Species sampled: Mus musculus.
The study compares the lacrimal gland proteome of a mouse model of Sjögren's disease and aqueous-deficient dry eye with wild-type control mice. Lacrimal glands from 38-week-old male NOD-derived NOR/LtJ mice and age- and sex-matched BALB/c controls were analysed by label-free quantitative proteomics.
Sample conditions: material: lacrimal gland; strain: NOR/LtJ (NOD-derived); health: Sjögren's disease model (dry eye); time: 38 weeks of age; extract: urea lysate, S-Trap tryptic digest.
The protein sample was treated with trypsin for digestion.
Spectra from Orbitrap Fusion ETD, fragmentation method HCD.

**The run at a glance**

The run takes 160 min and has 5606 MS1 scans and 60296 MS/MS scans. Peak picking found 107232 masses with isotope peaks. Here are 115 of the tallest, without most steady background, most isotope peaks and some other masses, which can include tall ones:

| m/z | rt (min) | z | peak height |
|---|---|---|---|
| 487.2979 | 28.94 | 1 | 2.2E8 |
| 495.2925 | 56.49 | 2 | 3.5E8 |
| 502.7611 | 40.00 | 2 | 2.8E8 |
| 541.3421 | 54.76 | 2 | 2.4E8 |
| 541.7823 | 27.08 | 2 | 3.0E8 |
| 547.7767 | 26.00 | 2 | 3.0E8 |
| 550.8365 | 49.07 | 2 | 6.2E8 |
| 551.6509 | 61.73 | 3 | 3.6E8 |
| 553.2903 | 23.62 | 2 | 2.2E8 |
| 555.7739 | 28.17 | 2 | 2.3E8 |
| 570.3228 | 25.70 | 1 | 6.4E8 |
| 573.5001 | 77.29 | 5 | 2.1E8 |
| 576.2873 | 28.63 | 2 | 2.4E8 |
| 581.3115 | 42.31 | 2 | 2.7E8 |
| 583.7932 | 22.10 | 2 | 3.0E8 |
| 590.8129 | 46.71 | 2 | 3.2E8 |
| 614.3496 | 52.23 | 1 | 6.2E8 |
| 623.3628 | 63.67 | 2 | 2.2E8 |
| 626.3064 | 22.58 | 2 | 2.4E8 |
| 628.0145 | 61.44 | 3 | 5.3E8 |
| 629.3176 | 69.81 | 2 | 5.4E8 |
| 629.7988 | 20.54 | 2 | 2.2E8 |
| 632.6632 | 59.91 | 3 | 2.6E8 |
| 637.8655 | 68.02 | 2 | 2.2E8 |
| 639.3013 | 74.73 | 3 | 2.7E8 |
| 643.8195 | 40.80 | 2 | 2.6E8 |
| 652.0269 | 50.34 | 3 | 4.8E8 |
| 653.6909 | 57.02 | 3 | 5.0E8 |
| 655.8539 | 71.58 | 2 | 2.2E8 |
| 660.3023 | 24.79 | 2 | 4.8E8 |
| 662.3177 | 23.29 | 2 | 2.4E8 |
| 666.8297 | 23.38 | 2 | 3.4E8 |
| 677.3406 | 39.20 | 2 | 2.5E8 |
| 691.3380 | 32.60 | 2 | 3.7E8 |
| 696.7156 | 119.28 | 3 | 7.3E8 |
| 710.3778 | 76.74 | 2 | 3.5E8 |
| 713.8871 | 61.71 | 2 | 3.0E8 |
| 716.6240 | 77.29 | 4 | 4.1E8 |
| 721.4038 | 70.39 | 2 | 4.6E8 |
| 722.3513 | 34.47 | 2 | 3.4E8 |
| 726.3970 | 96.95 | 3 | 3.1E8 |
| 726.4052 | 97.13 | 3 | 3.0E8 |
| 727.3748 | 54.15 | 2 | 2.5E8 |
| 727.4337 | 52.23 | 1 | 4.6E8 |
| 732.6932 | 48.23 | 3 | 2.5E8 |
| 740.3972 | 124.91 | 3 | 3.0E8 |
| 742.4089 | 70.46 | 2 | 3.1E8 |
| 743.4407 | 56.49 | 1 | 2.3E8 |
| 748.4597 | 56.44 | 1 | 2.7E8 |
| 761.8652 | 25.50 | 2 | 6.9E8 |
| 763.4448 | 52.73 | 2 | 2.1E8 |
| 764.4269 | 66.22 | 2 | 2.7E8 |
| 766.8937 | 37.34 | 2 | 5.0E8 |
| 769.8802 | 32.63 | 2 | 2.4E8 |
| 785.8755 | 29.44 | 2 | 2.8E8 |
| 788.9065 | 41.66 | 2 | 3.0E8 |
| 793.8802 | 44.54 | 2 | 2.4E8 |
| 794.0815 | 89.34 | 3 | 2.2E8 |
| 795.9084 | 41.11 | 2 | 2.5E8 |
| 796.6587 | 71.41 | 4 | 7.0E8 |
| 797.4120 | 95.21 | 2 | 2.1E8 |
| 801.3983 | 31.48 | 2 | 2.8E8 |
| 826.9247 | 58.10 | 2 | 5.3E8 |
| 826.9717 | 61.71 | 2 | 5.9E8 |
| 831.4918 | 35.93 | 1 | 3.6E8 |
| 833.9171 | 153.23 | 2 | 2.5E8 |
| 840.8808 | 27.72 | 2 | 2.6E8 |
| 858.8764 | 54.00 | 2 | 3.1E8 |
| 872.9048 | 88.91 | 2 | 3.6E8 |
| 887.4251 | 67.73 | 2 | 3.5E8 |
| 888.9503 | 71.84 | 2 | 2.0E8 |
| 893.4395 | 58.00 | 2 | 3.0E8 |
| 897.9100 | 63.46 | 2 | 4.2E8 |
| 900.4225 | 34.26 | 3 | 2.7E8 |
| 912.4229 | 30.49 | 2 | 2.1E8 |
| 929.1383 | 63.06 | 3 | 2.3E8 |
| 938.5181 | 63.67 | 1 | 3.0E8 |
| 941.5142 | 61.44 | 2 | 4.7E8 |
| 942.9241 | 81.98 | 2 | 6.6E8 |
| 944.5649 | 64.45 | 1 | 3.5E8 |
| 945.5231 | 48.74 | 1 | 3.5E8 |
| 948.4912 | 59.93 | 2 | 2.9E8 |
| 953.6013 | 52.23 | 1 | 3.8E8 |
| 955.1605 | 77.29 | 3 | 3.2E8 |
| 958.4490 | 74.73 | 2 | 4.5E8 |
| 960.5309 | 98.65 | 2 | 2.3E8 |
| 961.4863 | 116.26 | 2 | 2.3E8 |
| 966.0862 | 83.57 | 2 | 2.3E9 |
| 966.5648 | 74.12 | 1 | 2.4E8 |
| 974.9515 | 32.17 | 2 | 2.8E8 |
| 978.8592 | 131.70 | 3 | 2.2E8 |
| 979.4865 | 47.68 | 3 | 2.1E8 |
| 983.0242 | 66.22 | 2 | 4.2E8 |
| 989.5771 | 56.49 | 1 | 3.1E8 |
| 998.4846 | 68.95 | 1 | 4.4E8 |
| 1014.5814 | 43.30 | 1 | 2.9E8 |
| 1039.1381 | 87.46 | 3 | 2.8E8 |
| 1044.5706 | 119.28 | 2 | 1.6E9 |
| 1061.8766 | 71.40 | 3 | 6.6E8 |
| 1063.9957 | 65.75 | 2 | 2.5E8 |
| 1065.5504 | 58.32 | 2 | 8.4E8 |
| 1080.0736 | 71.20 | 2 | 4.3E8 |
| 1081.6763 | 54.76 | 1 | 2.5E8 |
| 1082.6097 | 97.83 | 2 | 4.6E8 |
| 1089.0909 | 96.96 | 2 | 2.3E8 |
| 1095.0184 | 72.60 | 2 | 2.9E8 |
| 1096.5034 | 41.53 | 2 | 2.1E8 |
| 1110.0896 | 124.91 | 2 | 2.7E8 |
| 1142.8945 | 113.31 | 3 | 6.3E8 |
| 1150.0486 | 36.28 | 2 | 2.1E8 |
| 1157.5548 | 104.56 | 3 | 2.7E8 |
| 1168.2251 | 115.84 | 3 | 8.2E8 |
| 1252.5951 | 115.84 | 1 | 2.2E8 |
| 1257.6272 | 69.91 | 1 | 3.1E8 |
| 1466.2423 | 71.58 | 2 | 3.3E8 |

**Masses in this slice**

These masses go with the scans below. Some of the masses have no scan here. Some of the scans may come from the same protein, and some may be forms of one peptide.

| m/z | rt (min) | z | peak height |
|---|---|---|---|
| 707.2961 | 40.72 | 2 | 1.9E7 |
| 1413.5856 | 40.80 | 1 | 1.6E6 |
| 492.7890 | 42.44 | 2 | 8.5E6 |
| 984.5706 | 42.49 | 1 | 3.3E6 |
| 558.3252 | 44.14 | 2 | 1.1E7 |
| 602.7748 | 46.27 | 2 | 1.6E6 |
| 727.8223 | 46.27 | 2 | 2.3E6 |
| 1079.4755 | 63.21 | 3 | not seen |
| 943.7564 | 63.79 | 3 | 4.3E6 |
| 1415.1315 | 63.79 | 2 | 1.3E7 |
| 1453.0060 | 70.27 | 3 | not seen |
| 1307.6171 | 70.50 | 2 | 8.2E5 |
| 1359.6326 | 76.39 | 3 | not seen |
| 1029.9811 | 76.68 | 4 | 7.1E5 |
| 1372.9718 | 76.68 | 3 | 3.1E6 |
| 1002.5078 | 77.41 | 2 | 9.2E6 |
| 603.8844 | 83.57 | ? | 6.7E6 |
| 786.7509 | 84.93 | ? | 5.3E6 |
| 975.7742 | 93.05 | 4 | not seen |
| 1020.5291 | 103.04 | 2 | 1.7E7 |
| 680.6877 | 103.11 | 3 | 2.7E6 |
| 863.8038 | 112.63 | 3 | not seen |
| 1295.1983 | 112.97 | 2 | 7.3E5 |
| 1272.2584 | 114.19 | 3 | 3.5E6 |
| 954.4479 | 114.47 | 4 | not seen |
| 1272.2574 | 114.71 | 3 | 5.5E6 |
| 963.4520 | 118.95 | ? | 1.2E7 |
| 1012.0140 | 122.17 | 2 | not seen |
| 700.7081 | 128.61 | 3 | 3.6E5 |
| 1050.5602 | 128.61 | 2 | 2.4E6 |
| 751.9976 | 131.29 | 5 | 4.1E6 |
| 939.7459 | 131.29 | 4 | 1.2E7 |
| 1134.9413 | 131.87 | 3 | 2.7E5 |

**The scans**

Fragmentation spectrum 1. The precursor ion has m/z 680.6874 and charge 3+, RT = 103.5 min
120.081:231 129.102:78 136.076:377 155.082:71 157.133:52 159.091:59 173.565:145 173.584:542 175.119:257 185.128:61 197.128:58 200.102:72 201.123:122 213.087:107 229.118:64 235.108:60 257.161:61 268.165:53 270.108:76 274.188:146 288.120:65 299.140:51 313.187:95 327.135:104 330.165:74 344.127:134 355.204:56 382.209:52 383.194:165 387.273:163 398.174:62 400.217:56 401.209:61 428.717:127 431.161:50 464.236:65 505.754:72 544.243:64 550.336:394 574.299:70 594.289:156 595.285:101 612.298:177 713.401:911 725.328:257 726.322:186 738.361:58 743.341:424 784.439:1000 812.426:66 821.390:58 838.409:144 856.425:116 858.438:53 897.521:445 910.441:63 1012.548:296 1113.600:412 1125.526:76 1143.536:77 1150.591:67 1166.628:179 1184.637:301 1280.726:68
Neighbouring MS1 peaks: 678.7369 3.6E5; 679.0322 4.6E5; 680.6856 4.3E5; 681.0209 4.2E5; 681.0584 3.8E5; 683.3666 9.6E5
Possible identities:
* QALSPDMLATDLAYYLVR, 99%
From: Argininosuccinate lyase (Asl, Q91YI0)
Labelled peaks: 136.076 [imm Y], 157.133 [internal-AL-CO], 175.119 [y1], 185.128 [internal-AL], 200.102 [b2], 201.123 [internal-LS], 213.087 [internal-PD], 229.118 [internal-DL], 235.108 [internal-AY], 257.161 [y2-NH3], 270.108 [internal-ATD-H2O], 274.188 [y2], 288.120 [internal-ATD], 299.140 [internal-YY-CO], 313.187 [b3], 327.135 [internal-YY], 330.165 [internal-TDL], 344.127 [internal-PDM], 382.209 [b4-H2O], 383.194 [b4-NH3], 387.273 [y3], 398.174 [internal-AYY], 400.217 [b4], 431.161 [internal-SPDM], 550.336 [y4], 594.289 [b6-H2O], 612.298 [b6], 713.401 [y5], 725.328 [b7-H2O], 726.322 [b7-NH3], 743.341 [b7], 784.439 [y6], 838.409 [b8-H2O], 856.425 [b8], 897.521 [y7], 910.441 [b9-NH3], 1012.548 [y8], 1113.600 [y9], 1125.526 [b11-H2O], 1143.536 [b11], 1166.628 [y10-H2O], 1184.637 [y10]

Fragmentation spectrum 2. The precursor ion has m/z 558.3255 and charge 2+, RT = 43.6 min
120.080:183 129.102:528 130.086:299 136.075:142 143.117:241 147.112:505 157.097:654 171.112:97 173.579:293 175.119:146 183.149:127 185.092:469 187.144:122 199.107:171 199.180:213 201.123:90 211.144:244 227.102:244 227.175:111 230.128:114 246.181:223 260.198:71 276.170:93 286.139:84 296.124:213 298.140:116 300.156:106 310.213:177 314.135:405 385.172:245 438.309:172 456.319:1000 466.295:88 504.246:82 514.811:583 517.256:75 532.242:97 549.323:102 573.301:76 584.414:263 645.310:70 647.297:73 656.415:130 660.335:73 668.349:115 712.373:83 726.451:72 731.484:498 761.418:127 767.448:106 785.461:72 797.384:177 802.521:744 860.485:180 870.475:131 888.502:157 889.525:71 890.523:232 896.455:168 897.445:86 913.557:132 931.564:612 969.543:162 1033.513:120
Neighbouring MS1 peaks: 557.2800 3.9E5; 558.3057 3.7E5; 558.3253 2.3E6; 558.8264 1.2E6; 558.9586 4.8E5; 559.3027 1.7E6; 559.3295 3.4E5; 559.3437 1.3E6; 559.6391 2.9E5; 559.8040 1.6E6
Possible identities:
* SPEAFKPLVK, 99%
From: Decorin (Dcn, P28654)
Labelled peaks: 120.080 [imm F], 129.102 [y1-H2O], 130.086 [y1-NH3], 147.112 [y1], 157.097 [a2], 183.149 [internal-PL-CO], 185.092 [b2], 199.107 [internal-PE-CO], 211.144 [internal-PL], 227.102 [internal-PE], 246.181 [y2], 276.170 [internal-FK], 286.139 [a3], 296.124 [b3-H2O], 298.140 [internal-PEA], 310.213 [internal-PLV], 314.135 [b3], 385.172 [b4], 438.309 [y4-H2O], 456.319 [y4], 504.246 [a5], 514.811 [y9^2], 532.242 [b5], 549.323 [prec-H2O^2], 573.301 [internal-PEAFK], 584.414 [y5], 660.335 [b6], 731.484 [y6], 802.521 [y7], 870.475 [b8], 913.557 [y8-H2O], 931.564 [y8], 969.543 [b9]

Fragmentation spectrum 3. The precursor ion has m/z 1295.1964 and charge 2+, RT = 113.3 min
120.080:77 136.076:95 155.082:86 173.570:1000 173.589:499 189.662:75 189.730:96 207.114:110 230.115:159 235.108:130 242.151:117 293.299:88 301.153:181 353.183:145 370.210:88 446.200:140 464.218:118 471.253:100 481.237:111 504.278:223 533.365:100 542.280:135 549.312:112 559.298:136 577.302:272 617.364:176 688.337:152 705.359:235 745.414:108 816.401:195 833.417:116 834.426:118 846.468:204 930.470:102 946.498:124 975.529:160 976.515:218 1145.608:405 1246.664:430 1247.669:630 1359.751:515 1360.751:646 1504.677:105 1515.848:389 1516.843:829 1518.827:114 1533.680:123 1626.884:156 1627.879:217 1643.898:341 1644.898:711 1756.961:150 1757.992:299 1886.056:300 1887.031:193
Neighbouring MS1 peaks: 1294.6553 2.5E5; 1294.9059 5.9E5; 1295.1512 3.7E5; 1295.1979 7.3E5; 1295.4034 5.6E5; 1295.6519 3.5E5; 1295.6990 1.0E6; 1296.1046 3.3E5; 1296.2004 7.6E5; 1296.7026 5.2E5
Possible identities:
* YATQLQQIQGVITGLETQLSELR, 99%
From: Keratin, type I cytoskeletal 15 (Krt15, Q61414) (or a close relative), a common contaminant
Labelled peaks: 136.076 [imm Y], 207.114 [a2], 235.108 [b2], 301.153 [internal-ATQ], 370.210 [internal-QLQ], 446.200 [b4-H2O], 464.218 [b4], 471.253 [internal-TQLQ], 504.278 [y4], 577.302 [b5], 617.364 [y5], 688.337 [b6-NH3], 705.359 [b6], 745.414 [y6], 833.417 [b7], 834.426 [b7 13C], 846.468 [y7], 946.498 [b8], 1145.608 [y10], 1246.664 [y11], 1247.669 [y11 13C], 1359.751 [y12], 1360.751 [y12 13C], 1515.848 [y14], 1626.884 [y15-NH3], 1627.879 [y15-NH3 13C], 1643.898 [y15]

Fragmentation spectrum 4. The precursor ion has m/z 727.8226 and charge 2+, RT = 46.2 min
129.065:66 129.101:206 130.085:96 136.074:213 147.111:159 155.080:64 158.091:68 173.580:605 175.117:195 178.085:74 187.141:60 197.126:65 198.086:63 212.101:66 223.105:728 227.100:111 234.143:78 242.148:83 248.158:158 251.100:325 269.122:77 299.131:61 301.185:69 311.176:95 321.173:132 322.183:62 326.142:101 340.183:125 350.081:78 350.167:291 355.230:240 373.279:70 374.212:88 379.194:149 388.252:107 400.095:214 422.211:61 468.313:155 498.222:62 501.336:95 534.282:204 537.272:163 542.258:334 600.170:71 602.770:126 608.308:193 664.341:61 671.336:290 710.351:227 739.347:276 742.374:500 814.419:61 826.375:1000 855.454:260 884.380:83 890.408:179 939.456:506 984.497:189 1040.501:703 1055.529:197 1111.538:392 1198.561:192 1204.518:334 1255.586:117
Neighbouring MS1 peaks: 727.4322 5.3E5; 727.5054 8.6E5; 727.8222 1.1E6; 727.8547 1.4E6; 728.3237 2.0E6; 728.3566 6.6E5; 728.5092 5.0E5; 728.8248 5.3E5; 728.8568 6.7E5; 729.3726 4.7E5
Possible identities:
* SYC[+45.9877]AEIAHNVSSK, 99%
From: Large ribosomal subunit protein eL32 (Rpl32, P62911)
Labelled peaks: 129.101 [y1-H2O], 130.085 [y1-NH3], 136.074 [imm Y], 147.111 [y1], 223.105 [a2], 234.143 [y2], 251.100 [b2], 321.173 [y3], 322.183 [internal-IAH], 350.081 [internal-C[+45.9877]AE], 400.095 [b3], 422.211 [internal-AHNV], 534.282 [y5], 600.170 [b5], 602.770 [y11^2], 671.336 [y6], 742.374 [y7], 855.454 [y8], 984.497 [y9], 1055.529 [y10], 1204.518 [y11]
Probable co-eluting peptide: AGAGSATLSMAYAGAR/2 at m/z 727.85, with 129.065 [b2], 175.117 [y1], 374.212 [y4], 537.272 [y5], 608.308 [y6], 739.347 [y7], 826.375 [y8], 939.456 [y9], 1040.501 [y10], 1111.538 [y11], 1255.586 [y13]

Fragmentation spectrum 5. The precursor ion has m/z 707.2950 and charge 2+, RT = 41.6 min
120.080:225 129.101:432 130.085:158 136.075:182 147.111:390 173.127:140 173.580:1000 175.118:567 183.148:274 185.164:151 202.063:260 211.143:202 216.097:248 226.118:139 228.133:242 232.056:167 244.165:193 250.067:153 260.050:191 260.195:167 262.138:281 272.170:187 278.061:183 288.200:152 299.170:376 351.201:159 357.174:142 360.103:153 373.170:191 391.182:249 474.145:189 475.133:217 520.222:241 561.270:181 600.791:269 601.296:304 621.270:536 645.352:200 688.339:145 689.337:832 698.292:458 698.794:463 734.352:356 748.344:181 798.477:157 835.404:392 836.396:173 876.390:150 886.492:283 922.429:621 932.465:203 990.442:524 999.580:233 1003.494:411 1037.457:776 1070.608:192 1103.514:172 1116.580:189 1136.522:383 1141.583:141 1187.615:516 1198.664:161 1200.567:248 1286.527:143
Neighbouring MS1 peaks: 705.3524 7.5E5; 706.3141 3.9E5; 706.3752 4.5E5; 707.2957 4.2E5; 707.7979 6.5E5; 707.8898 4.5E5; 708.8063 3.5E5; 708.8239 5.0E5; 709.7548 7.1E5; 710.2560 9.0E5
Possible identities:
* QC[+45.9877]VDSTLTEEDK, 99%
From: ABPA20 (Scgb1b20, E9PWZ2)
Labelled peaks: 129.101 [y1-H2O], 130.085 [y1-NH3], 147.111 [y1], 250.067 [a2], 260.050 [b2-H2O], 262.138 [y2], 278.061 [b2], 360.103 [b3-NH3], 373.170 [y3-H2O], 391.182 [y3], 474.145 [b4-H2O], 475.133 [b4-NH3], 520.222 [y4], 621.270 [y5], 698.292 [prec-H2O^2], 698.794 [prec-H2O^2 13C], 734.352 [y6], 835.404 [y7], 922.429 [y8], 1037.457 [y9], 1136.522 [y10]
Probable co-eluting peptide: SQQALLQGQLAEK/2 at m/z 707.39, with 216.097 [b2], 645.352 [y6], 886.492 [y8], 999.580 [y9], 1070.608 [y10], 1198.664 [y11]

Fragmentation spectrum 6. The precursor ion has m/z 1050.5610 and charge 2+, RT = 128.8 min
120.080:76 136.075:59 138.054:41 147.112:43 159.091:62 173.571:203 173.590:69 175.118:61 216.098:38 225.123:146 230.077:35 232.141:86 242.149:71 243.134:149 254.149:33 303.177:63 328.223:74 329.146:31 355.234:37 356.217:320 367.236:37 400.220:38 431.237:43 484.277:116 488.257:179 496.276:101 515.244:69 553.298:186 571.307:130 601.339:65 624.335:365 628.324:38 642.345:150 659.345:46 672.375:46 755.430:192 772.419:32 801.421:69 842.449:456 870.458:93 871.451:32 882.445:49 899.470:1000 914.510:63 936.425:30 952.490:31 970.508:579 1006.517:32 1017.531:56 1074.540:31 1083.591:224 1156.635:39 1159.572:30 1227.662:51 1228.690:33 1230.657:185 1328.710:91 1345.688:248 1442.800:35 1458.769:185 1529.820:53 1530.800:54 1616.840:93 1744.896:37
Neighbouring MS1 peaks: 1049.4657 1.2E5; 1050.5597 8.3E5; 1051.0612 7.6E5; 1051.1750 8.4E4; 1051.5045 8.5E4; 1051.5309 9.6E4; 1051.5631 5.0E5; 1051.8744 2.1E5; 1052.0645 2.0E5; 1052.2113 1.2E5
Possible identities:
* [+42.0106]-SLLQSALDFLAGPGSLGGAAGR, 99%
From: Cyclin-G-associated kinase (Gak, Q99KY4)
Labelled peaks: 120.080 [imm F], 175.118 [y1], 216.098 [internal-QS], 225.123 [b2-H2O], 232.141 [y2], 242.149 [internal-LQ], 243.134 [b2], 303.177 [y3], 328.223 [a3], 355.234 [internal-LLQ], 356.217 [b3], 400.220 [internal-LQSA], 431.237 [y5], 484.277 [b4], 488.257 [y6], 553.298 [b5-H2O], 571.307 [b5], 601.339 [y7], 624.335 [b6-H2O], 642.345 [b6], 755.430 [b7], 842.449 [y10], 870.458 [b8], 882.445 [y11-NH3], 899.470 [y11], 952.490 [y12-H2O], 970.508 [y12], 1017.531 [b9], 1083.591 [y13], 1230.657 [y14], 1345.688 [y15], 1458.769 [y16], 1529.820 [y17], 1616.840 [y18], 1744.896 [y19]

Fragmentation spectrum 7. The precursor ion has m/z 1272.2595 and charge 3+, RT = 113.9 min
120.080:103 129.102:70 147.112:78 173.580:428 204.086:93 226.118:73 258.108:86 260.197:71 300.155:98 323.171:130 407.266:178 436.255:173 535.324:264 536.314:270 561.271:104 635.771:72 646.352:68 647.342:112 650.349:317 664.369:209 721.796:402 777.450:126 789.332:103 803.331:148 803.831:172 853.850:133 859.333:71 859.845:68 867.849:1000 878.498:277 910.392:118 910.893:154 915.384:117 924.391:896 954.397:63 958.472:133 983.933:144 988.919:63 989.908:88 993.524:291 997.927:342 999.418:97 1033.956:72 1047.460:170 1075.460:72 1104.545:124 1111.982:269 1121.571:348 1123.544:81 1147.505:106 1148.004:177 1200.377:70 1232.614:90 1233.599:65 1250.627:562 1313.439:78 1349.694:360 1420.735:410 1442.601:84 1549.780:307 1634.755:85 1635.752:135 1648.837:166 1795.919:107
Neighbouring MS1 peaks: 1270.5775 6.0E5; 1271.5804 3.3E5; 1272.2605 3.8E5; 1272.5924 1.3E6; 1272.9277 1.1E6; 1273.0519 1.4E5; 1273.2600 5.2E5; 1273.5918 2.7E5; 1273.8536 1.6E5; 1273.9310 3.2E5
Possible identities:
* ATPPQIVN[+0.9840]GNHYC[+45.9877]GDYELFVEAVEQDTLQEFLK, 60%
* ATPPQIVNGN[+0.9840]HYC[+45.9877]GDYELFVEAVEQDTLQEFLK, 15%
* anything else, 25%
From: SH3 domain-binding glutamic acid-rich-like protein 3 (Sh3bgrl3, Q91VW3), if the peptide is right
Labelled peaks, assuming the first: 120.080 [imm F], 129.102 [y1-H2O], 147.112 [y1], 260.197 [y2], 300.155 [internal-VEA], 323.171 [internal-PPQ], 407.266 [y3], 436.255 [internal-PPQI], 535.324 [internal-PPQIV], 536.314 [y4], 646.352 [y5-H2O], 647.342 [y5-NH3], 650.349 [internal-PPQIVN[+0.9840]], 664.369 [y5], 777.450 [y6], 878.498 [y7], 993.524 [y8], 1075.460 [b19-NH3^2], 1104.545 [y9-NH3], 1121.571 [y9], 1232.614 [y10-H2O], 1233.599 [y10-NH3], 1250.627 [y10], 1349.694 [y11], 1420.735 [y12], 1442.601 [b13], 1549.780 [y13], 1648.837 [y14], 1795.919 [y15]

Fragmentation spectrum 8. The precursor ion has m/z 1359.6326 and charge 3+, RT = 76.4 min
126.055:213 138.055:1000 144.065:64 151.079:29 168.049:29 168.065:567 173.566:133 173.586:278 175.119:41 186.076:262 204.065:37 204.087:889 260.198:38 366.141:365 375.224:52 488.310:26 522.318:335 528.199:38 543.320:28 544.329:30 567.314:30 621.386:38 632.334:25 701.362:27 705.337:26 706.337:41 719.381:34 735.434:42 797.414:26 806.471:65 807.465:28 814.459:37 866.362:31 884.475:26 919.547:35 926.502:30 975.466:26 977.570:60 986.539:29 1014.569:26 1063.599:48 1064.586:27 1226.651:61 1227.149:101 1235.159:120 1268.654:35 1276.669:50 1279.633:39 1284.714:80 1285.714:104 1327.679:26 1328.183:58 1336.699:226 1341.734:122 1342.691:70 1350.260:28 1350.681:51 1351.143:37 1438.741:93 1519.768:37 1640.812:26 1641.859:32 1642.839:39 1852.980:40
Possible identities:
* LGLSFNSITVMENGSLANVPHLR with an N-glycan of about 1607 Da, composition not settled, taking the precursor as the M+1 isotope peak, 90%
From: Decorin (Dcn, P28654)
Labelled peaks: 138.055 [HexNAc fragment oxonium], 144.065 [HexNAc fragment oxonium], 168.065 [HexNAc-2H2O oxonium], 175.119 [y1], 186.076 [HexNAc-H2O oxonium], 204.087 [HexNAc oxonium], 366.141 [HexHexNAc oxonium], 522.318 [y4], 528.199 [Hex2HexNAc oxonium], 621.386 [y5], 632.334 [b6], 701.362 [b7-H2O], 719.381 [b7], 735.434 [y6], 806.471 [y7], 814.459 [b8-H2O], 919.547 [y8], 1014.569 [b10-H2O], 1063.599 [y10], 1235.159 [Y0^2], 1336.699 [Y1^2], 1519.768 [y14-NH3]

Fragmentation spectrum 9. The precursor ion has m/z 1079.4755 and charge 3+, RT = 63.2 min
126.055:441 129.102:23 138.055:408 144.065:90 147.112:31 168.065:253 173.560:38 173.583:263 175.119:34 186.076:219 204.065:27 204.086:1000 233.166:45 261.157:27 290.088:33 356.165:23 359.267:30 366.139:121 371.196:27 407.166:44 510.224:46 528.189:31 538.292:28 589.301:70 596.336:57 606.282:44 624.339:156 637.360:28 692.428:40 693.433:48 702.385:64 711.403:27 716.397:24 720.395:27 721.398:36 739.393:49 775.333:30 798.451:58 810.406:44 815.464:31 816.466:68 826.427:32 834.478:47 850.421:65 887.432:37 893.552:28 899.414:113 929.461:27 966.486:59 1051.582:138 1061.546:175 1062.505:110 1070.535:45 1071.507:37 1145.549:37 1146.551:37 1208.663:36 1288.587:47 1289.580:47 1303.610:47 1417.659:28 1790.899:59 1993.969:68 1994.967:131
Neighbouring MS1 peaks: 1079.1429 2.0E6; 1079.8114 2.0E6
Possible identities:
* LFLNGTSEEYVEYVK with an N-glycan of about 1445 Da, composition not settled, taking the precursor as the M+1 isotope peak, 90%
From: ABPA20 (Scgb1b20, E9PWZ2)
Labelled peaks: 129.102 [y1-H2O], 138.055 [HexNAc fragment oxonium], 144.065 [HexNAc fragment oxonium], 147.112 [y1], 168.065 [HexNAc-2H2O oxonium], 186.076 [HexNAc-H2O oxonium], 204.086 [HexNAc oxonium], 233.166 [a2], 261.157 [b2], 366.139 [HexHexNAc oxonium], 528.189 [Hex2HexNAc oxonium], 538.292 [y4], 637.360 [y5], 929.461 [y7], 1070.535 [Y1+Fuc^2], 1145.549 [y9], 1146.551 [y9 13C], 1303.610 [y11], 1417.659 [y12], 1790.899 [Y0], 1993.969 [Y1], 1994.967 [Y1 13C]

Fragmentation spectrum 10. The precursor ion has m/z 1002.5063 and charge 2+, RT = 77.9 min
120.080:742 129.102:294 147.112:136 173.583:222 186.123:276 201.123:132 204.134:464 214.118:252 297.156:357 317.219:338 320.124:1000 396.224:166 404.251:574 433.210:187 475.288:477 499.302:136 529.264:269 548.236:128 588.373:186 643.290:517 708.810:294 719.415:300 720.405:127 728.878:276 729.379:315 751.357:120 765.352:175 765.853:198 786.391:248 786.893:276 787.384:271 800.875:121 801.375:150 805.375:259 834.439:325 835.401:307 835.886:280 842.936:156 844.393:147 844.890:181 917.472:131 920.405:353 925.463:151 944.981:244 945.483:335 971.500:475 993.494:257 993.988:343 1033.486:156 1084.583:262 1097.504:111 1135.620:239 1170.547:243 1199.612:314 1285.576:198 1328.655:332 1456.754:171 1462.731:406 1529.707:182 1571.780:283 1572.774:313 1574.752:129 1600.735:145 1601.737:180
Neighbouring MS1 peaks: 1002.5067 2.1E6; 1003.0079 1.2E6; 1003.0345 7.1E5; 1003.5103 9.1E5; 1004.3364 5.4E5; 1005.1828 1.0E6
Possible identities:
* LLERFHGASRVM[+15.9949]GTNDGK, 25%
* anything else, 75%
Labelled peaks: 120.080 [imm F], 129.102 [y1-H2O], 147.112 [y1], 186.123 [y2-H2O], 204.134 [y2], 433.210 [y4], 834.439 [b15-H2O^2], 993.494 [y9], 993.988 [prec-NH3^2]

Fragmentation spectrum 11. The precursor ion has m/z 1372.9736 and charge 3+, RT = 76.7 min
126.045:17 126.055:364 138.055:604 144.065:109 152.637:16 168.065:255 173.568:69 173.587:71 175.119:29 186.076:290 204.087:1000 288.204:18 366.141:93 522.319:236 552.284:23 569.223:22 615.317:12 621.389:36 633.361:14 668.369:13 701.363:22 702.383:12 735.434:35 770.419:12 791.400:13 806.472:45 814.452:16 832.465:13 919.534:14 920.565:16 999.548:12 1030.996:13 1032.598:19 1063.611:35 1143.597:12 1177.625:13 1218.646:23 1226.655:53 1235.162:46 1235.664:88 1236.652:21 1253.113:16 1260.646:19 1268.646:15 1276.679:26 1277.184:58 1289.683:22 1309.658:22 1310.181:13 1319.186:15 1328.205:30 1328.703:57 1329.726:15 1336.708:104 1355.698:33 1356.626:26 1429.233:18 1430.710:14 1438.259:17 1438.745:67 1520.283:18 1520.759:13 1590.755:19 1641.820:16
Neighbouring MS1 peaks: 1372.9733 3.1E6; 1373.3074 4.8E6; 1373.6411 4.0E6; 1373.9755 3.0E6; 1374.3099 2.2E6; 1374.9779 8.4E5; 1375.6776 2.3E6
Possible identities:
* LGLSFNSITVMENGSLANVPHLR plus an N-glycan near 1648 Da; its composition is open, 90%
From: Decorin (Dcn, P28654)
Labelled peaks: 138.055 [HexNAc fragment oxonium], 144.065 [HexNAc fragment oxonium], 168.065 [HexNAc-2H2O oxonium], 175.119 [y1], 186.076 [HexNAc-H2O oxonium], 204.087 [HexNAc oxonium], 288.204 [y2], 366.141 [HexHexNAc oxonium], 522.319 [y4], 615.317 [b6-NH3], 621.389 [y5], 701.363 [b7-H2O], 735.434 [y6], 806.472 [y7], 814.452 [b8-H2O], 832.465 [b8], 1063.611 [y10], 1235.162 [Y0^2], 1235.664 [Y0^2 13C], 1289.683 [y12-NH3], 1336.708 [Y1^2]

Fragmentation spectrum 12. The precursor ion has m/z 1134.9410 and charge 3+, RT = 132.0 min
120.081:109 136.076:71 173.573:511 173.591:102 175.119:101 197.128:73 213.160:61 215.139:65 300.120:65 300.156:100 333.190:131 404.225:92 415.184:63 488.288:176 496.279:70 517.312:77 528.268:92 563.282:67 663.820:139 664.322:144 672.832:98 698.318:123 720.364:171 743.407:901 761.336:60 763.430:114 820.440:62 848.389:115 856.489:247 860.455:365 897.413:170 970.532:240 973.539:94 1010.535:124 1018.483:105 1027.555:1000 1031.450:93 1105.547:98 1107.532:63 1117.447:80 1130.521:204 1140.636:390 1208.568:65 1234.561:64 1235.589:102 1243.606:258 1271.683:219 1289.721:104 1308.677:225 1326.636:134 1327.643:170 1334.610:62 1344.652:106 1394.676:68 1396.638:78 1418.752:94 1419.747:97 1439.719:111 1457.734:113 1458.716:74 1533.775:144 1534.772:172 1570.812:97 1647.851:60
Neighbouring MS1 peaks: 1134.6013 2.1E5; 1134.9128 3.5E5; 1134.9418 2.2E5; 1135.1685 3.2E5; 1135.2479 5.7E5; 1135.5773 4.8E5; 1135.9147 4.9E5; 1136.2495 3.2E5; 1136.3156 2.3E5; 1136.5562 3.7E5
Possible identities:
* ILFLGAGEAALGIANLIVLSMVESGLSEEEAQR selected as M+2, 45%
* anything else, 55%
From: NAD-dependent malic enzyme, mitochondrial (Me2, Q99KE1), if the peptide is right
Labelled peaks: 120.081 [imm F], 175.119 [y1], 761.336 [y6], 848.389 [y7], 1018.483 [y9], 1234.561 [y11], 1457.734 [y29^2]

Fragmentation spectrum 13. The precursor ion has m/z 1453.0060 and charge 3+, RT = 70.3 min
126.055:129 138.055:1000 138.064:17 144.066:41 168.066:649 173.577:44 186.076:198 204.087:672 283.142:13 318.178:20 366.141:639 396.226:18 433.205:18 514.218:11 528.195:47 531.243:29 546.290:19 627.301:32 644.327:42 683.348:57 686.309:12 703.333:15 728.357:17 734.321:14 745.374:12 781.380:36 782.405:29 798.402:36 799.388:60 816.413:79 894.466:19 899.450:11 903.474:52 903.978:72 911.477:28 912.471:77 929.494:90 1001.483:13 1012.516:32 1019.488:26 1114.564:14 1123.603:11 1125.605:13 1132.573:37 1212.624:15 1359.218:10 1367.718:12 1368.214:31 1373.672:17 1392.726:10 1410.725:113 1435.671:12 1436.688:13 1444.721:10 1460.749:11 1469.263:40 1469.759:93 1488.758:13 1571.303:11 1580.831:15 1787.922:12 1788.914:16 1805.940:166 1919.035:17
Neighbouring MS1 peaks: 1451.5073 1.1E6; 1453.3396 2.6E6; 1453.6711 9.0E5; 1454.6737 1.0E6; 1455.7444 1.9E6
Possible identities:
* ISDTN[+1622.5816]ITAIPQGLPTSLTEVHLDGNK, 90%
From: Decorin (Dcn, P28654)
Labelled peaks: 138.055 [HexNAc fragment oxonium], 144.066 [HexNAc fragment oxonium], 168.066 [HexNAc-2H2O oxonium], 186.076 [HexNAc-H2O oxonium], 204.087 [HexNAc oxonium], 283.142 [internal-PQG], 318.178 [y3], 366.141 [HexHexNAc oxonium], 396.226 [internal-IPQG], 433.205 [y4], 514.218 [b5-NH3], 528.195 [Hex2HexNAc oxonium], 531.243 [b5], 546.290 [y5], 627.301 [b6-NH3], 644.327 [b6], 683.348 [y6], 745.374 [b7], 798.402 [b8-H2O], 799.388 [b8-NH3], 816.413 [b8], 894.466 [y17-H2O^2], 903.474 [y17^2], 903.978 [y17^2 13C], 911.477 [b9-H2O], 912.471 [b9-NH3], 929.494 [b9], 1012.516 [y9], 1212.624 [y11], 1367.718 [Y0^2], 1368.214 [Y0^2 13C], 1392.726 [y13-H2O], 1410.725 [y13], 1469.263 [Y1^2], 1469.759 [Y1^2 13C], 1580.831 [y15], 1787.922 [y17-H2O], 1788.914 [y17-NH3], 1805.940 [y17], 1919.035 [y18]

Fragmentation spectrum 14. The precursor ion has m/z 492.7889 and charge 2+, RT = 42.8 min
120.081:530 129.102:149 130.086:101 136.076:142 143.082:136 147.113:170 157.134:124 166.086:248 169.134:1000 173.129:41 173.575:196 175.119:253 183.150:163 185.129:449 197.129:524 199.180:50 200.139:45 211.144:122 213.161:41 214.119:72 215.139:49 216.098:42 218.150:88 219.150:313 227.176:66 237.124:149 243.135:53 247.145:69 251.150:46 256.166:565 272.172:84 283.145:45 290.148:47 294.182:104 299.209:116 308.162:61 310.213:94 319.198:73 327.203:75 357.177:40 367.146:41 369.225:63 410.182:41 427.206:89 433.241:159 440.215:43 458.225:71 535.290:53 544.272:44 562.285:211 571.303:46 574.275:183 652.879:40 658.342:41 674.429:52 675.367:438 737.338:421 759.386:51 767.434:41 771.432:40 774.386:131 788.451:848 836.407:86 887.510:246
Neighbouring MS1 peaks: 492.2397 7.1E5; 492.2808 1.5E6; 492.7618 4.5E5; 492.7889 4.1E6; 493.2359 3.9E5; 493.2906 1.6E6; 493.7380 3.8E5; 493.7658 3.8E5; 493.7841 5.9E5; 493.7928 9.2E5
Possible identities:
* PVILENTAK, 99%
From: ABPA20 (Scgb1b20, E9PWZ2)
Labelled peaks: 129.102 [y1-H2O], 130.086 [y1-NH3], 147.113 [y1], 169.134 [a2], 197.129 [b2], 199.180 [internal-IL-CO], 200.139 [y2-H2O], 213.161 [internal-VI], 215.139 [internal-LE-CO], 216.098 [internal-NT], 218.150 [y2], 227.176 [internal-IL], 243.135 [internal-LE], 310.213 [b3], 319.198 [y3], 357.177 [internal-LEN], 433.241 [y4], 458.225 [internal-LENT], 544.272 [y5-H2O], 562.285 [y5], 658.342 [y6-NH3], 675.367 [y6], 767.434 [b7], 771.432 [y7-NH3], 788.451 [y7]

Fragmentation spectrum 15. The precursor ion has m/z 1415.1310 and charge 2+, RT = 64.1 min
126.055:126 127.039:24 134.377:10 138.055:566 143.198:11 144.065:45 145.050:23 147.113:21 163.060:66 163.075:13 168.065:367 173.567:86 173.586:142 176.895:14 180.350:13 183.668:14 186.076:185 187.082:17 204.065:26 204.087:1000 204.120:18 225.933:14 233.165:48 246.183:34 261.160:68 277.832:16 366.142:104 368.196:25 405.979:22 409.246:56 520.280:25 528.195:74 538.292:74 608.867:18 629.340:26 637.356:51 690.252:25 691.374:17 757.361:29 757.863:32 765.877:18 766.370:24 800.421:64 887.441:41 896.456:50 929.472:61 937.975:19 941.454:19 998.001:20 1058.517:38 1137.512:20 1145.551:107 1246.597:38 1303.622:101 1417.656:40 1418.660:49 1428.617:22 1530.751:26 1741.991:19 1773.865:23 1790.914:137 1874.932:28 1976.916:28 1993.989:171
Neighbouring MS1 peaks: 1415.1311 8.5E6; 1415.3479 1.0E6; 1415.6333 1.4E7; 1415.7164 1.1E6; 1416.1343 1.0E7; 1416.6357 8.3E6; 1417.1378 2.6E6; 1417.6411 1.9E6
Possible identities:
* LFLNGTSEEYVEYVK with an N-glycan of about 1038 Da, composition not settled, 90%
From: ABPA20 (Scgb1b20, E9PWZ2)
Labelled peaks: 138.055 [HexNAc fragment oxonium], 144.065 [HexNAc fragment oxonium], 147.113 [y1], 168.065 [HexNAc-2H2O oxonium], 186.076 [HexNAc-H2O oxonium], 187.082 [HexNAc-H2O oxonium 13C], 204.087 [HexNAc oxonium], 233.165 [a2], 246.183 [y2], 261.160 [b2], 366.142 [HexHexNAc oxonium], 409.246 [y3], 520.280 [y4-H2O], 528.195 [Hex2HexNAc oxonium], 538.292 [y4], 629.340 [b6-NH3], 637.356 [y5], 757.361 [y13-NH3^2], 757.863 [y13-NH3^2 13C], 765.877 [y13^2], 800.421 [y6], 929.472 [y7], 1058.517 [y8], 1137.512 [b10-NH3], 1145.551 [y9], 1246.597 [y10], 1303.622 [y11], 1417.656 [y12], 1418.660 [y12 13C], 1530.751 [y13], 1790.914 [Y0], 1993.989 [Y1]

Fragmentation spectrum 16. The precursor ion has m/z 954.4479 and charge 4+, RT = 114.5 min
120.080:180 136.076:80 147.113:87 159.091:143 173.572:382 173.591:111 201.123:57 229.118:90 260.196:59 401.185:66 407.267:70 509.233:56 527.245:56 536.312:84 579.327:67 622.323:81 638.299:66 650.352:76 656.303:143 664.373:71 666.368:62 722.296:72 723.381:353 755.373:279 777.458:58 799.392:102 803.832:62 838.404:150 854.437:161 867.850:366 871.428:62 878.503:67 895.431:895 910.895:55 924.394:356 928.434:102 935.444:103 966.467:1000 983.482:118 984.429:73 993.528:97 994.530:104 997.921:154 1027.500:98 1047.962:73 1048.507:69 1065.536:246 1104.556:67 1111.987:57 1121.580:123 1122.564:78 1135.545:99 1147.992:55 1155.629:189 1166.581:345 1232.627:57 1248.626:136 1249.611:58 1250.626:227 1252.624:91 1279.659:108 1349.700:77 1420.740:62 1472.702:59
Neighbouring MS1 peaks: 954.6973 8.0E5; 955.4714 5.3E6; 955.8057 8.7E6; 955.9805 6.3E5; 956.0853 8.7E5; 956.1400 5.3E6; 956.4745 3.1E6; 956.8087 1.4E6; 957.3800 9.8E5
Possible identities:
* ATPPQIVNGNHYC[+45.9877]GDYELFVEAVEQDTLQEFLK selected as M+1, 55%
* ATPPQIVN[+0.9840]GNHYC[+45.9877]GDYELFVEAVEQDTLQEFLK, 25%
* ATPPQIVNGN[+0.9840]HYC[+45.9877]GDYELFVEAVEQDTLQEFLK, 5%
From: SH3 domain-binding glutamic acid-rich-like protein 3 (Sh3bgrl3, Q91VW3)
Labelled peaks, assuming the first: 120.080 [imm F], 136.076 [imm Y], 147.113 [y1], 260.196 [y2], 407.267 [y3], 536.312 [y4], 638.299 [b12-NH3^2], 664.373 [y5], 777.458 [y6], 878.503 [y7], 993.528 [y8], 994.530 [y8 13C], 1104.556 [y9-NH3], 1121.580 [y9], 1232.627 [y10-H2O], 1250.626 [y10], 1349.700 [y11], 1420.740 [y12]

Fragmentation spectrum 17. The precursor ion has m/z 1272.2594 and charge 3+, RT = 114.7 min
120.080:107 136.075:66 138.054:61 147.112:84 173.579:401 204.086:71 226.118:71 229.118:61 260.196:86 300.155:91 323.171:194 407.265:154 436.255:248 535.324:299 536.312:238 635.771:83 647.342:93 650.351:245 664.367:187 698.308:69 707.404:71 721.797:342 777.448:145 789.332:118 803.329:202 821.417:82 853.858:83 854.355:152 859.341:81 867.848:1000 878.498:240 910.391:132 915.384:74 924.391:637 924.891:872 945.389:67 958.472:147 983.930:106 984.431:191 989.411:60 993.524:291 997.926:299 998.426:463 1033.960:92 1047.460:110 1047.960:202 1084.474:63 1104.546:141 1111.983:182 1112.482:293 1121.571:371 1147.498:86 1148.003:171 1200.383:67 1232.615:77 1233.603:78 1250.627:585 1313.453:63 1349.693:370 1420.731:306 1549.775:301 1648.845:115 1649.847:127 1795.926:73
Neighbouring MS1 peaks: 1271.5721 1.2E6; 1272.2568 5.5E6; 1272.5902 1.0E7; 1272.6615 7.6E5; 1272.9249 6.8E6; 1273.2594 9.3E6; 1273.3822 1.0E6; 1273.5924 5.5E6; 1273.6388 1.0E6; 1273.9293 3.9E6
Possible identities:
* ATPPQIVN[+0.9840]GNHYC[+45.9877]GDYELFVEAVEQDTLQEFLK, 55%
* ATPPQIVNGN[+0.9840]HYC[+45.9877]GDYELFVEAVEQDTLQEFLK, 15%
* ATPPQIVNGNHYC[+45.9877]GDYELFVEAVEQDTLQEFLK selected as M+1, 10%
* anything else, 20%
From: SH3 domain-binding glutamic acid-rich-like protein 3 (Sh3bgrl3, Q91VW3)
Labelled peaks, assuming the first: 120.080 [imm F], 136.075 [imm Y], 147.112 [y1], 260.196 [y2], 300.155 [internal-VEA], 323.171 [internal-PPQ], 407.265 [y3], 436.255 [internal-PPQI], 535.324 [internal-PPQIV], 536.312 [y4], 647.342 [y5-NH3], 650.351 [internal-PPQIVN[+0.9840]], 664.367 [y5], 707.404 [b7], 777.448 [y6], 878.498 [y7], 993.524 [y8], 1104.546 [y9-NH3], 1121.571 [y9], 1232.615 [y10-H2O], 1233.603 [y10-NH3], 1250.627 [y10], 1349.693 [y11], 1420.731 [y12], 1549.775 [y13], 1648.845 [y14], 1649.847 [y14 13C], 1795.926 [y15]

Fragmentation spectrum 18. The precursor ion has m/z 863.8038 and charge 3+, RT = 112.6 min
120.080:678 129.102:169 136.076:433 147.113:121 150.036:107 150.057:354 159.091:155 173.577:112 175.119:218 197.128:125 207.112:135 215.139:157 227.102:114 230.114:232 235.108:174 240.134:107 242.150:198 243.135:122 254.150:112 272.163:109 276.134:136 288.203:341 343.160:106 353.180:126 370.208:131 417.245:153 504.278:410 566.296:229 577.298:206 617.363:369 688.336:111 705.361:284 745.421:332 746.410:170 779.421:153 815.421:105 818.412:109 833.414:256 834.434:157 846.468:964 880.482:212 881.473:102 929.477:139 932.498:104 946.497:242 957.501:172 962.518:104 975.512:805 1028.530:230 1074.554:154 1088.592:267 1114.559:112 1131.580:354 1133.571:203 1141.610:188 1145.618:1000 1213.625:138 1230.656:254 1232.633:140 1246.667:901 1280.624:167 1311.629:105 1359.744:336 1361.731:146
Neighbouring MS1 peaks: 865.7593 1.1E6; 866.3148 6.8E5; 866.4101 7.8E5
The same neutral mass as scan 3, in a different charge state. The peaks in common include scan 3's b8, y4, y5, y6, y7, y10, y11 and y12.
Possible identities:
* YATQLQQIQGVITGLETQLSELR, 99%
From: Keratin, type I cytoskeletal 15 (Krt15, Q61414) (or a close relative), a common contaminant
Labelled peaks: 136.076 [imm Y], 175.119 [y1], 197.128 [internal-IT-H2O], 207.112 [a2], 215.139 [internal-IT], 230.114 [internal-TQ], 235.108 [b2], 242.150 [internal-QL], 243.135 [internal-LE], 288.203 [y2], 370.208 [internal-QLQ], 417.245 [y3], 504.278 [y4], 577.298 [b5], 617.363 [y5], 688.336 [b6-NH3], 705.361 [b6], 745.421 [y6], 833.414 [b7], 846.468 [y7], 929.477 [b8-NH3], 946.497 [b8], 957.501 [y8-H2O], 975.512 [y8], 1074.554 [b9], 1088.592 [y9], 1114.559 [b10-NH3], 1131.580 [b10], 1145.618 [y10], 1213.625 [b11-NH3], 1230.656 [b11], 1246.667 [y11], 1359.744 [y12]

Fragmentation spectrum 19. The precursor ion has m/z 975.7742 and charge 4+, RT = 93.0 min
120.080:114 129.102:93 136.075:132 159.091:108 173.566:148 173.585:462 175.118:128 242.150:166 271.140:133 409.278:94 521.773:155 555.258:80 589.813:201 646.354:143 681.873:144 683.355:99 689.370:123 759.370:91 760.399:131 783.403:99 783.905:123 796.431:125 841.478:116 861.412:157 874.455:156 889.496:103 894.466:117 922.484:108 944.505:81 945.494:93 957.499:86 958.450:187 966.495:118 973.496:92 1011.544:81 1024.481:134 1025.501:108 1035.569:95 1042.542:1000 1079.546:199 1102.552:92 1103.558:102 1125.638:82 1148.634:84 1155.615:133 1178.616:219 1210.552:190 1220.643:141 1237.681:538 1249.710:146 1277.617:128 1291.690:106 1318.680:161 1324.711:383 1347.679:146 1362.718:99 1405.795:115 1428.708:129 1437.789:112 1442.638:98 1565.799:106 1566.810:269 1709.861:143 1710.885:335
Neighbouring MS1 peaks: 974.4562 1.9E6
Possible identities:
* LPAVGGNEGVGQVIAVGSSVSALKPGDWVIPANAGLGTWR, 90%
From: Enoyl-[acyl-carrier-protein] reductase, mitochondrial (Mecr, Q9DCS3)
Labelled peaks: 159.091 [imm W], 175.118 [y1], 242.150 [internal-AGL], 521.773 [y10^2], 689.370 [y6], 760.399 [y7], 874.455 [y8], 894.466 [b10], 945.494 [y9], 1011.544 [y19^2], 1025.501 [y10-NH3], 1042.542 [y10], 1079.546 [b12], 1155.615 [y11], 1178.616 [b13], 1237.681 [y12-NH3], 1291.690 [b14], 1362.718 [b15], 1709.861 [y16], 1710.885 [b37-H2O^2]

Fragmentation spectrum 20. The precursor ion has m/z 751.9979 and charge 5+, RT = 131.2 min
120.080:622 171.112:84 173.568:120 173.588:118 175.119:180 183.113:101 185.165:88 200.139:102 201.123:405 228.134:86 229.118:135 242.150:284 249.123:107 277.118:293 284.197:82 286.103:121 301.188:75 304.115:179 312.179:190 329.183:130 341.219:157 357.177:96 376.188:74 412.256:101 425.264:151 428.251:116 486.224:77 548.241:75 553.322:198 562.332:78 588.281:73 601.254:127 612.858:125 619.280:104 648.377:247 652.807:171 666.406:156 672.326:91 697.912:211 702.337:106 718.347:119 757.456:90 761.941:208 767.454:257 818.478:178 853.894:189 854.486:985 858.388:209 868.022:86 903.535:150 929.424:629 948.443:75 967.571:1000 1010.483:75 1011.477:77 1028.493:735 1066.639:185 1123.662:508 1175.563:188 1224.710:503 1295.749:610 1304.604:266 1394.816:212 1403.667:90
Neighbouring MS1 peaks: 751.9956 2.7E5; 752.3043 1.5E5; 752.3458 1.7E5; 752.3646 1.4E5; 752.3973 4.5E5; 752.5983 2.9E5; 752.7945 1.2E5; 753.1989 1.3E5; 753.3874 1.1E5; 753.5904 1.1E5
Possible identities:
* DLQEDKEAVFEVSDTMIAVLQVATGVISTLQIHR, 99%
From: Argininosuccinate lyase (Asl, Q91YI0)
Labelled peaks: 120.080 [imm F], 171.112 [internal-AV], 175.119 [y1], 200.139 [internal-QV-CO], 201.123 [a2], 228.134 [internal-QV], 229.118 [b2], 242.150 [internal-LQ], 249.123 [internal-FE-CO], 277.118 [internal-FE], 284.197 [internal-IAV], 286.103 [internal-SDT-H2O], 304.115 [internal-SDT], 312.179 [y2], 329.183 [a3], 341.219 [internal-VLQ], 357.177 [b3], 376.188 [internal-VFE], 412.256 [internal-AVLQ], 425.264 [y3], 428.251 [internal-KEAV], 486.224 [b4], 553.322 [y4], 562.332 [y10^2], 588.281 [b10^2], 601.254 [b5], 612.858 [y11^2], 648.377 [y12^2], 652.807 [b11^2], 666.406 [y5], 697.912 [y13^2], 702.337 [b12^2], 761.941 [y14^2], 767.454 [y6], 818.478 [y15^2], 853.894 [b15^2], 854.486 [y7], 858.388 [b7], 868.022 [y16^2], 903.535 [y17^2], 929.424 [b8], 967.571 [y8], 1010.483 [b9-H2O], 1011.477 [b18^2], 1028.493 [b9], 1066.639 [y9], 1123.662 [y10], 1175.563 [b10], 1224.710 [y11], 1295.749 [y12], 1304.604 [b11], 1394.816 [y13], 1403.667 [b12]

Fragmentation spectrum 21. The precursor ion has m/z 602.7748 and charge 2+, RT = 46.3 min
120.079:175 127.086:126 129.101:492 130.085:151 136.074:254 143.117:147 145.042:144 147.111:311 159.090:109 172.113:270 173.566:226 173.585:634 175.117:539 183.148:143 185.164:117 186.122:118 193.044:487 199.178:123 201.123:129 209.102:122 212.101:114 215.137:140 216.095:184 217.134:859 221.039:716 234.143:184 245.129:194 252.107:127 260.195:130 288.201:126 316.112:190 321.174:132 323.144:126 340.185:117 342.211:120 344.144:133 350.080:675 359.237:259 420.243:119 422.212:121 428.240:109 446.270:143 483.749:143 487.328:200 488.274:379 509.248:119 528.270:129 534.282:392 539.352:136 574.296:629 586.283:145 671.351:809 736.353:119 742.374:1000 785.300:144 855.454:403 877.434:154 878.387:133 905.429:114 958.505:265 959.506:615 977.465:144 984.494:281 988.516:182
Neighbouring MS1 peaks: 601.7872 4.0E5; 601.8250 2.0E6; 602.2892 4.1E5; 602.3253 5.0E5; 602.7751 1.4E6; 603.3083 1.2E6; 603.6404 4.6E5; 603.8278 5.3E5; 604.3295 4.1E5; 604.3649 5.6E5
Relative to scan 4, the neutral mass is about 250.10 Da lighter. The two peak together, so the shorter may have broken off the longer in the ion source. The peaks in common include that scan's y1, y2, y3, y5, y6, y7, y8 and y9. Moved by the same mass: scan 4's b5 to 350.080 (b3 here).
Possible identities:
* C[+45.9877]AEIAHNVSSK, 99%
From: Large ribosomal subunit protein eL32 (Rpl32, P62911)
Labelled peaks: 129.101 [y1-H2O], 130.085 [y1-NH3], 147.111 [y1], 193.044 [a2], 221.039 [b2], 234.143 [y2], 321.174 [y3], 323.144 [internal-AHN], 350.080 [b3], 420.243 [y4], 422.212 [internal-AHNV], 428.240 [y8^2], 483.749 [y9-H2O^2], 528.270 [y10^2], 534.282 [y5], 671.351 [y6], 742.374 [y7], 785.300 [b7], 855.454 [y8], 984.494 [y9]

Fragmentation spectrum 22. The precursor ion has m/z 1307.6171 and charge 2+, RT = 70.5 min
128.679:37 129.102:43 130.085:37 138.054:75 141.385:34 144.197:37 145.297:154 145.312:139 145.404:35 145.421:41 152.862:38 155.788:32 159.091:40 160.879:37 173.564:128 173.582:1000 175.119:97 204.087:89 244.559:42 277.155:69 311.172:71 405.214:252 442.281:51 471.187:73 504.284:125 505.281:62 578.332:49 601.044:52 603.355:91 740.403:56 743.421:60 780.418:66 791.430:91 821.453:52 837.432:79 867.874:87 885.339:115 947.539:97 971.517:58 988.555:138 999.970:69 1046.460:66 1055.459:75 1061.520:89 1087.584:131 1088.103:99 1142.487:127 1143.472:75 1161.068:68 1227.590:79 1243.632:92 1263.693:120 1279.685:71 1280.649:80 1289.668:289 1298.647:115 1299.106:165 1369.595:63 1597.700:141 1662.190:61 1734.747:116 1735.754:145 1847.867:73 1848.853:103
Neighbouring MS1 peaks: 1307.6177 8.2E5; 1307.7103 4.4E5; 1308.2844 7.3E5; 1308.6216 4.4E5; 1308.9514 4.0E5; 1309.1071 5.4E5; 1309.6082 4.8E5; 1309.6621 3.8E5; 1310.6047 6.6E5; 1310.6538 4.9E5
Possible identities:
* YIQVVYLHNNNISAVGQNDFC[+45.9877]R selected as M+1, 99%
From: Decorin (Dcn, P28654)
Labelled peaks: 175.119 [y1], 277.155 [b2], 405.214 [b3], 471.187 [y3], 504.284 [b4], 603.355 [b5], 867.874 [y15^2], 885.339 [y7], 1055.459 [y9], 1142.487 [y10], 1369.595 [y12], 1597.700 [y14], 1734.747 [y15], 1735.754 [y15 13C]

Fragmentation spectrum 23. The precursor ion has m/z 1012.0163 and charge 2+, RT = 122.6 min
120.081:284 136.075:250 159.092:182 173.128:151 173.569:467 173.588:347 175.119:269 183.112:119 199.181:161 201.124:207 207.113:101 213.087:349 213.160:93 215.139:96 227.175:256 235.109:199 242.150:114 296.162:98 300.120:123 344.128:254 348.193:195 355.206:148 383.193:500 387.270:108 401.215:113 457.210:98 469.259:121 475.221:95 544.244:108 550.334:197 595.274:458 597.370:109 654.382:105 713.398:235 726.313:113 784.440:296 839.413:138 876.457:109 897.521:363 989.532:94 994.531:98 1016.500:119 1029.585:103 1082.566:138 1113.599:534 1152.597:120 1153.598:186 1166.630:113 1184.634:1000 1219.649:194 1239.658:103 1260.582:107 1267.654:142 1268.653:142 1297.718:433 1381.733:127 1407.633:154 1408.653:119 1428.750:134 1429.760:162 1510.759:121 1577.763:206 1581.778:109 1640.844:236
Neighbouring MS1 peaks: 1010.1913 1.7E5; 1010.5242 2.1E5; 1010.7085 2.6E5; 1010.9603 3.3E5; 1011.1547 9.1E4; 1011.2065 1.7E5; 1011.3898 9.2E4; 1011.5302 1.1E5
Compared with scan 1, this peptide measures about 17.02 Da lighter. Shared peaks include scan 1's y1, y3, y4, y5, y6, y7, y9 and y10. Moved by the same mass: that scan's b3 to 296.162, b4 to 383.193, b6 to 595.274, b7 to 726.313.
Possible identities:
* [-17.0265]-QALSPDMLATDLAYYLVR, 99%
From: Argininosuccinate lyase (Asl, Q91YI0)
Labelled peaks: 136.075 [imm Y], 173.128 [internal-LS-CO], 175.119 [y1], 183.112 [internal-LS-H2O], 201.124 [internal-LS], 207.113 [internal-AY-CO], 213.087 [internal-PD], 213.160 [internal-LV], 235.109 [internal-AY], 296.162 [b3], 300.120 [internal-SPD], 344.128 [internal-PDM], 348.193 [internal-LAY], 383.193 [b4], 387.270 [y3], 457.210 [internal-PDML], 550.334 [y4], 595.274 [b6], 713.398 [y5], 726.313 [b7], 784.440 [y6], 897.521 [y7], 994.531 [y8-H2O], 1113.599 [y9], 1166.630 [y10-H2O], 1184.634 [y10], 1297.718 [y11], 1428.750 [y12], 1429.760 [y12 13C], 1640.844 [y14]

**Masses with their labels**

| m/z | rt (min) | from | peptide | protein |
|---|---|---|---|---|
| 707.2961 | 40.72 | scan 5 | QC[+45.9877]VDSTLTEEDK | Scgb1b20 |
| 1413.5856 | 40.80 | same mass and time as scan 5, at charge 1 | QC[+45.9877]VDSTLTEEDK | Scgb1b20 |
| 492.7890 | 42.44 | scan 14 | PVILENTAK | Scgb1b20 |
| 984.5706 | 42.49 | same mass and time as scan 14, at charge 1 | PVILENTAK | Scgb1b20 |
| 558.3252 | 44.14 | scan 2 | SPEAFKPLVK | Dcn |
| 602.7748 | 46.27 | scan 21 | C[+45.9877]AEIAHNVSSK | Rpl32 |
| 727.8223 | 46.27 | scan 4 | SYC[+45.9877]AEIAHNVSSK | Rpl32 |
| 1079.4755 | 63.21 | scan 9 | LFLNGTSEEYVEYVK carrying about 1445 Da of N-glycan of unsettled composition, taking the precursor as the M+1 isotope peak | Scgb1b20 |
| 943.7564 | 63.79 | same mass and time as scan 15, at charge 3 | LFLNGTSEEYVEYVK plus an N-glycan near 1038 Da; its composition is open | Scgb1b20 |
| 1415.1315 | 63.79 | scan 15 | LFLNGTSEEYVEYVK with an N-glycan of about 1038 Da, composition not settled | Scgb1b20 |
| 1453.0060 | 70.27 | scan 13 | ISDTN[+1622.5816]ITAIPQGLPTSLTEVHLDGNK | Dcn |
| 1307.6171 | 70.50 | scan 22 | YIQVVYLHNNNISAVGQNDFC[+45.9877]R selected as M+1 | Dcn |
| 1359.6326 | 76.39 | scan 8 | LGLSFNSITVMENGSLANVPHLR plus an N-glycan near 1607 Da; its composition is open, taking the precursor as the M+1 isotope peak | Dcn |
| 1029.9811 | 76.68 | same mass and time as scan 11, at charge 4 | LGLSFNSITVMENGSLANVPHLR with an N-glycan of about 1648 Da, composition not settled | Dcn |
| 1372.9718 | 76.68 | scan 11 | LGLSFNSITVMENGSLANVPHLR with an N-glycan of about 1648 Da, composition not settled | Dcn |
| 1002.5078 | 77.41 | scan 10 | LLERFHGASRVM[+15.9949]GTNDGK (only a guess) | - |
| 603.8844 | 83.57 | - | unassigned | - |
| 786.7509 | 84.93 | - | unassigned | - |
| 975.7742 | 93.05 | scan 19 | LPAVGGNEGVGQVIAVGSSVSALKPGDWVIPANAGLGTWR | Mecr |
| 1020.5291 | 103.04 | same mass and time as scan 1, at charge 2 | QALSPDMLATDLAYYLVR | Asl |
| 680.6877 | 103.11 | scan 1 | QALSPDMLATDLAYYLVR | Asl |
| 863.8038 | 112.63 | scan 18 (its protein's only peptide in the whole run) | YATQLQQIQGVITGLETQLSELR | Krt15 (or a close relative), a contaminant (rests on one peptide) |
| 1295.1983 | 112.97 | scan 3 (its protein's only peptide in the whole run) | YATQLQQIQGVITGLETQLSELR | Krt15 (or a close relative), a contaminant (rests on one peptide) |
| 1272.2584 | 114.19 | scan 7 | ATPPQIVN[+0.9840]GNHYC[+45.9877]GDYELFVEAVEQDTLQEFLK (uncertain) | Sh3bgrl3, if the peptide is right |
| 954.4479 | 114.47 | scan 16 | ATPPQIVNGNHYC[+45.9877]GDYELFVEAVEQDTLQEFLK selected as M+1 (uncertain) | Sh3bgrl3 |
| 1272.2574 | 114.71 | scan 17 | ATPPQIVN[+0.9840]GNHYC[+45.9877]GDYELFVEAVEQDTLQEFLK (modification uncertain) | Sh3bgrl3 |
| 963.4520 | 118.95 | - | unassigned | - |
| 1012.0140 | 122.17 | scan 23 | [-17.0265]-QALSPDMLATDLAYYLVR | Asl |
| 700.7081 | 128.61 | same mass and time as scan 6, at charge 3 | [+42.0106]-SLLQSALDFLAGPGSLGGAAGR | Gak |
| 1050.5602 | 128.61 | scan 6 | [+42.0106]-SLLQSALDFLAGPGSLGGAAGR | Gak |
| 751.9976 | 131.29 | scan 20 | DLQEDKEAVFEVSDTMIAVLQVATGVISTLQIHR | Asl |
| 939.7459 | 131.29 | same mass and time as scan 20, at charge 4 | DLQEDKEAVFEVSDTMIAVLQVATGVISTLQIHR | Asl |
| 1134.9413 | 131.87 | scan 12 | ILFLGAGEAALGIANLIVLSMVESGLSEEEAQR selected as M+2 (only a guess) | Me2, if the peptide is right |

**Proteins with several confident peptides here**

- Scans 1, 20 and 23: 2 peptides of Argininosuccinate lyase (Asl, Q91YI0). These scans cover residues 324-357 and 362-379 of its 464 residues.
- Scans 2, 8, 11, 13 and 22: 4 peptides of Decorin (Dcn, P28654). These scans cover residues 116-125, 202-227, 245-267 and 288-309 of its 354 residues.
- Scans 4 and 21: 2 peptides of Large ribosomal subunit protein eL32 (Rpl32, P62911). These scans cover residues 94-106 of its 135 residues.
- Scans 5, 9, 14 and 15: 3 peptides of ABPA20 (Scgb1b20, E9PWZ2). These scans cover residues 35-49, 55-63 and 66-77 of its 93 residues.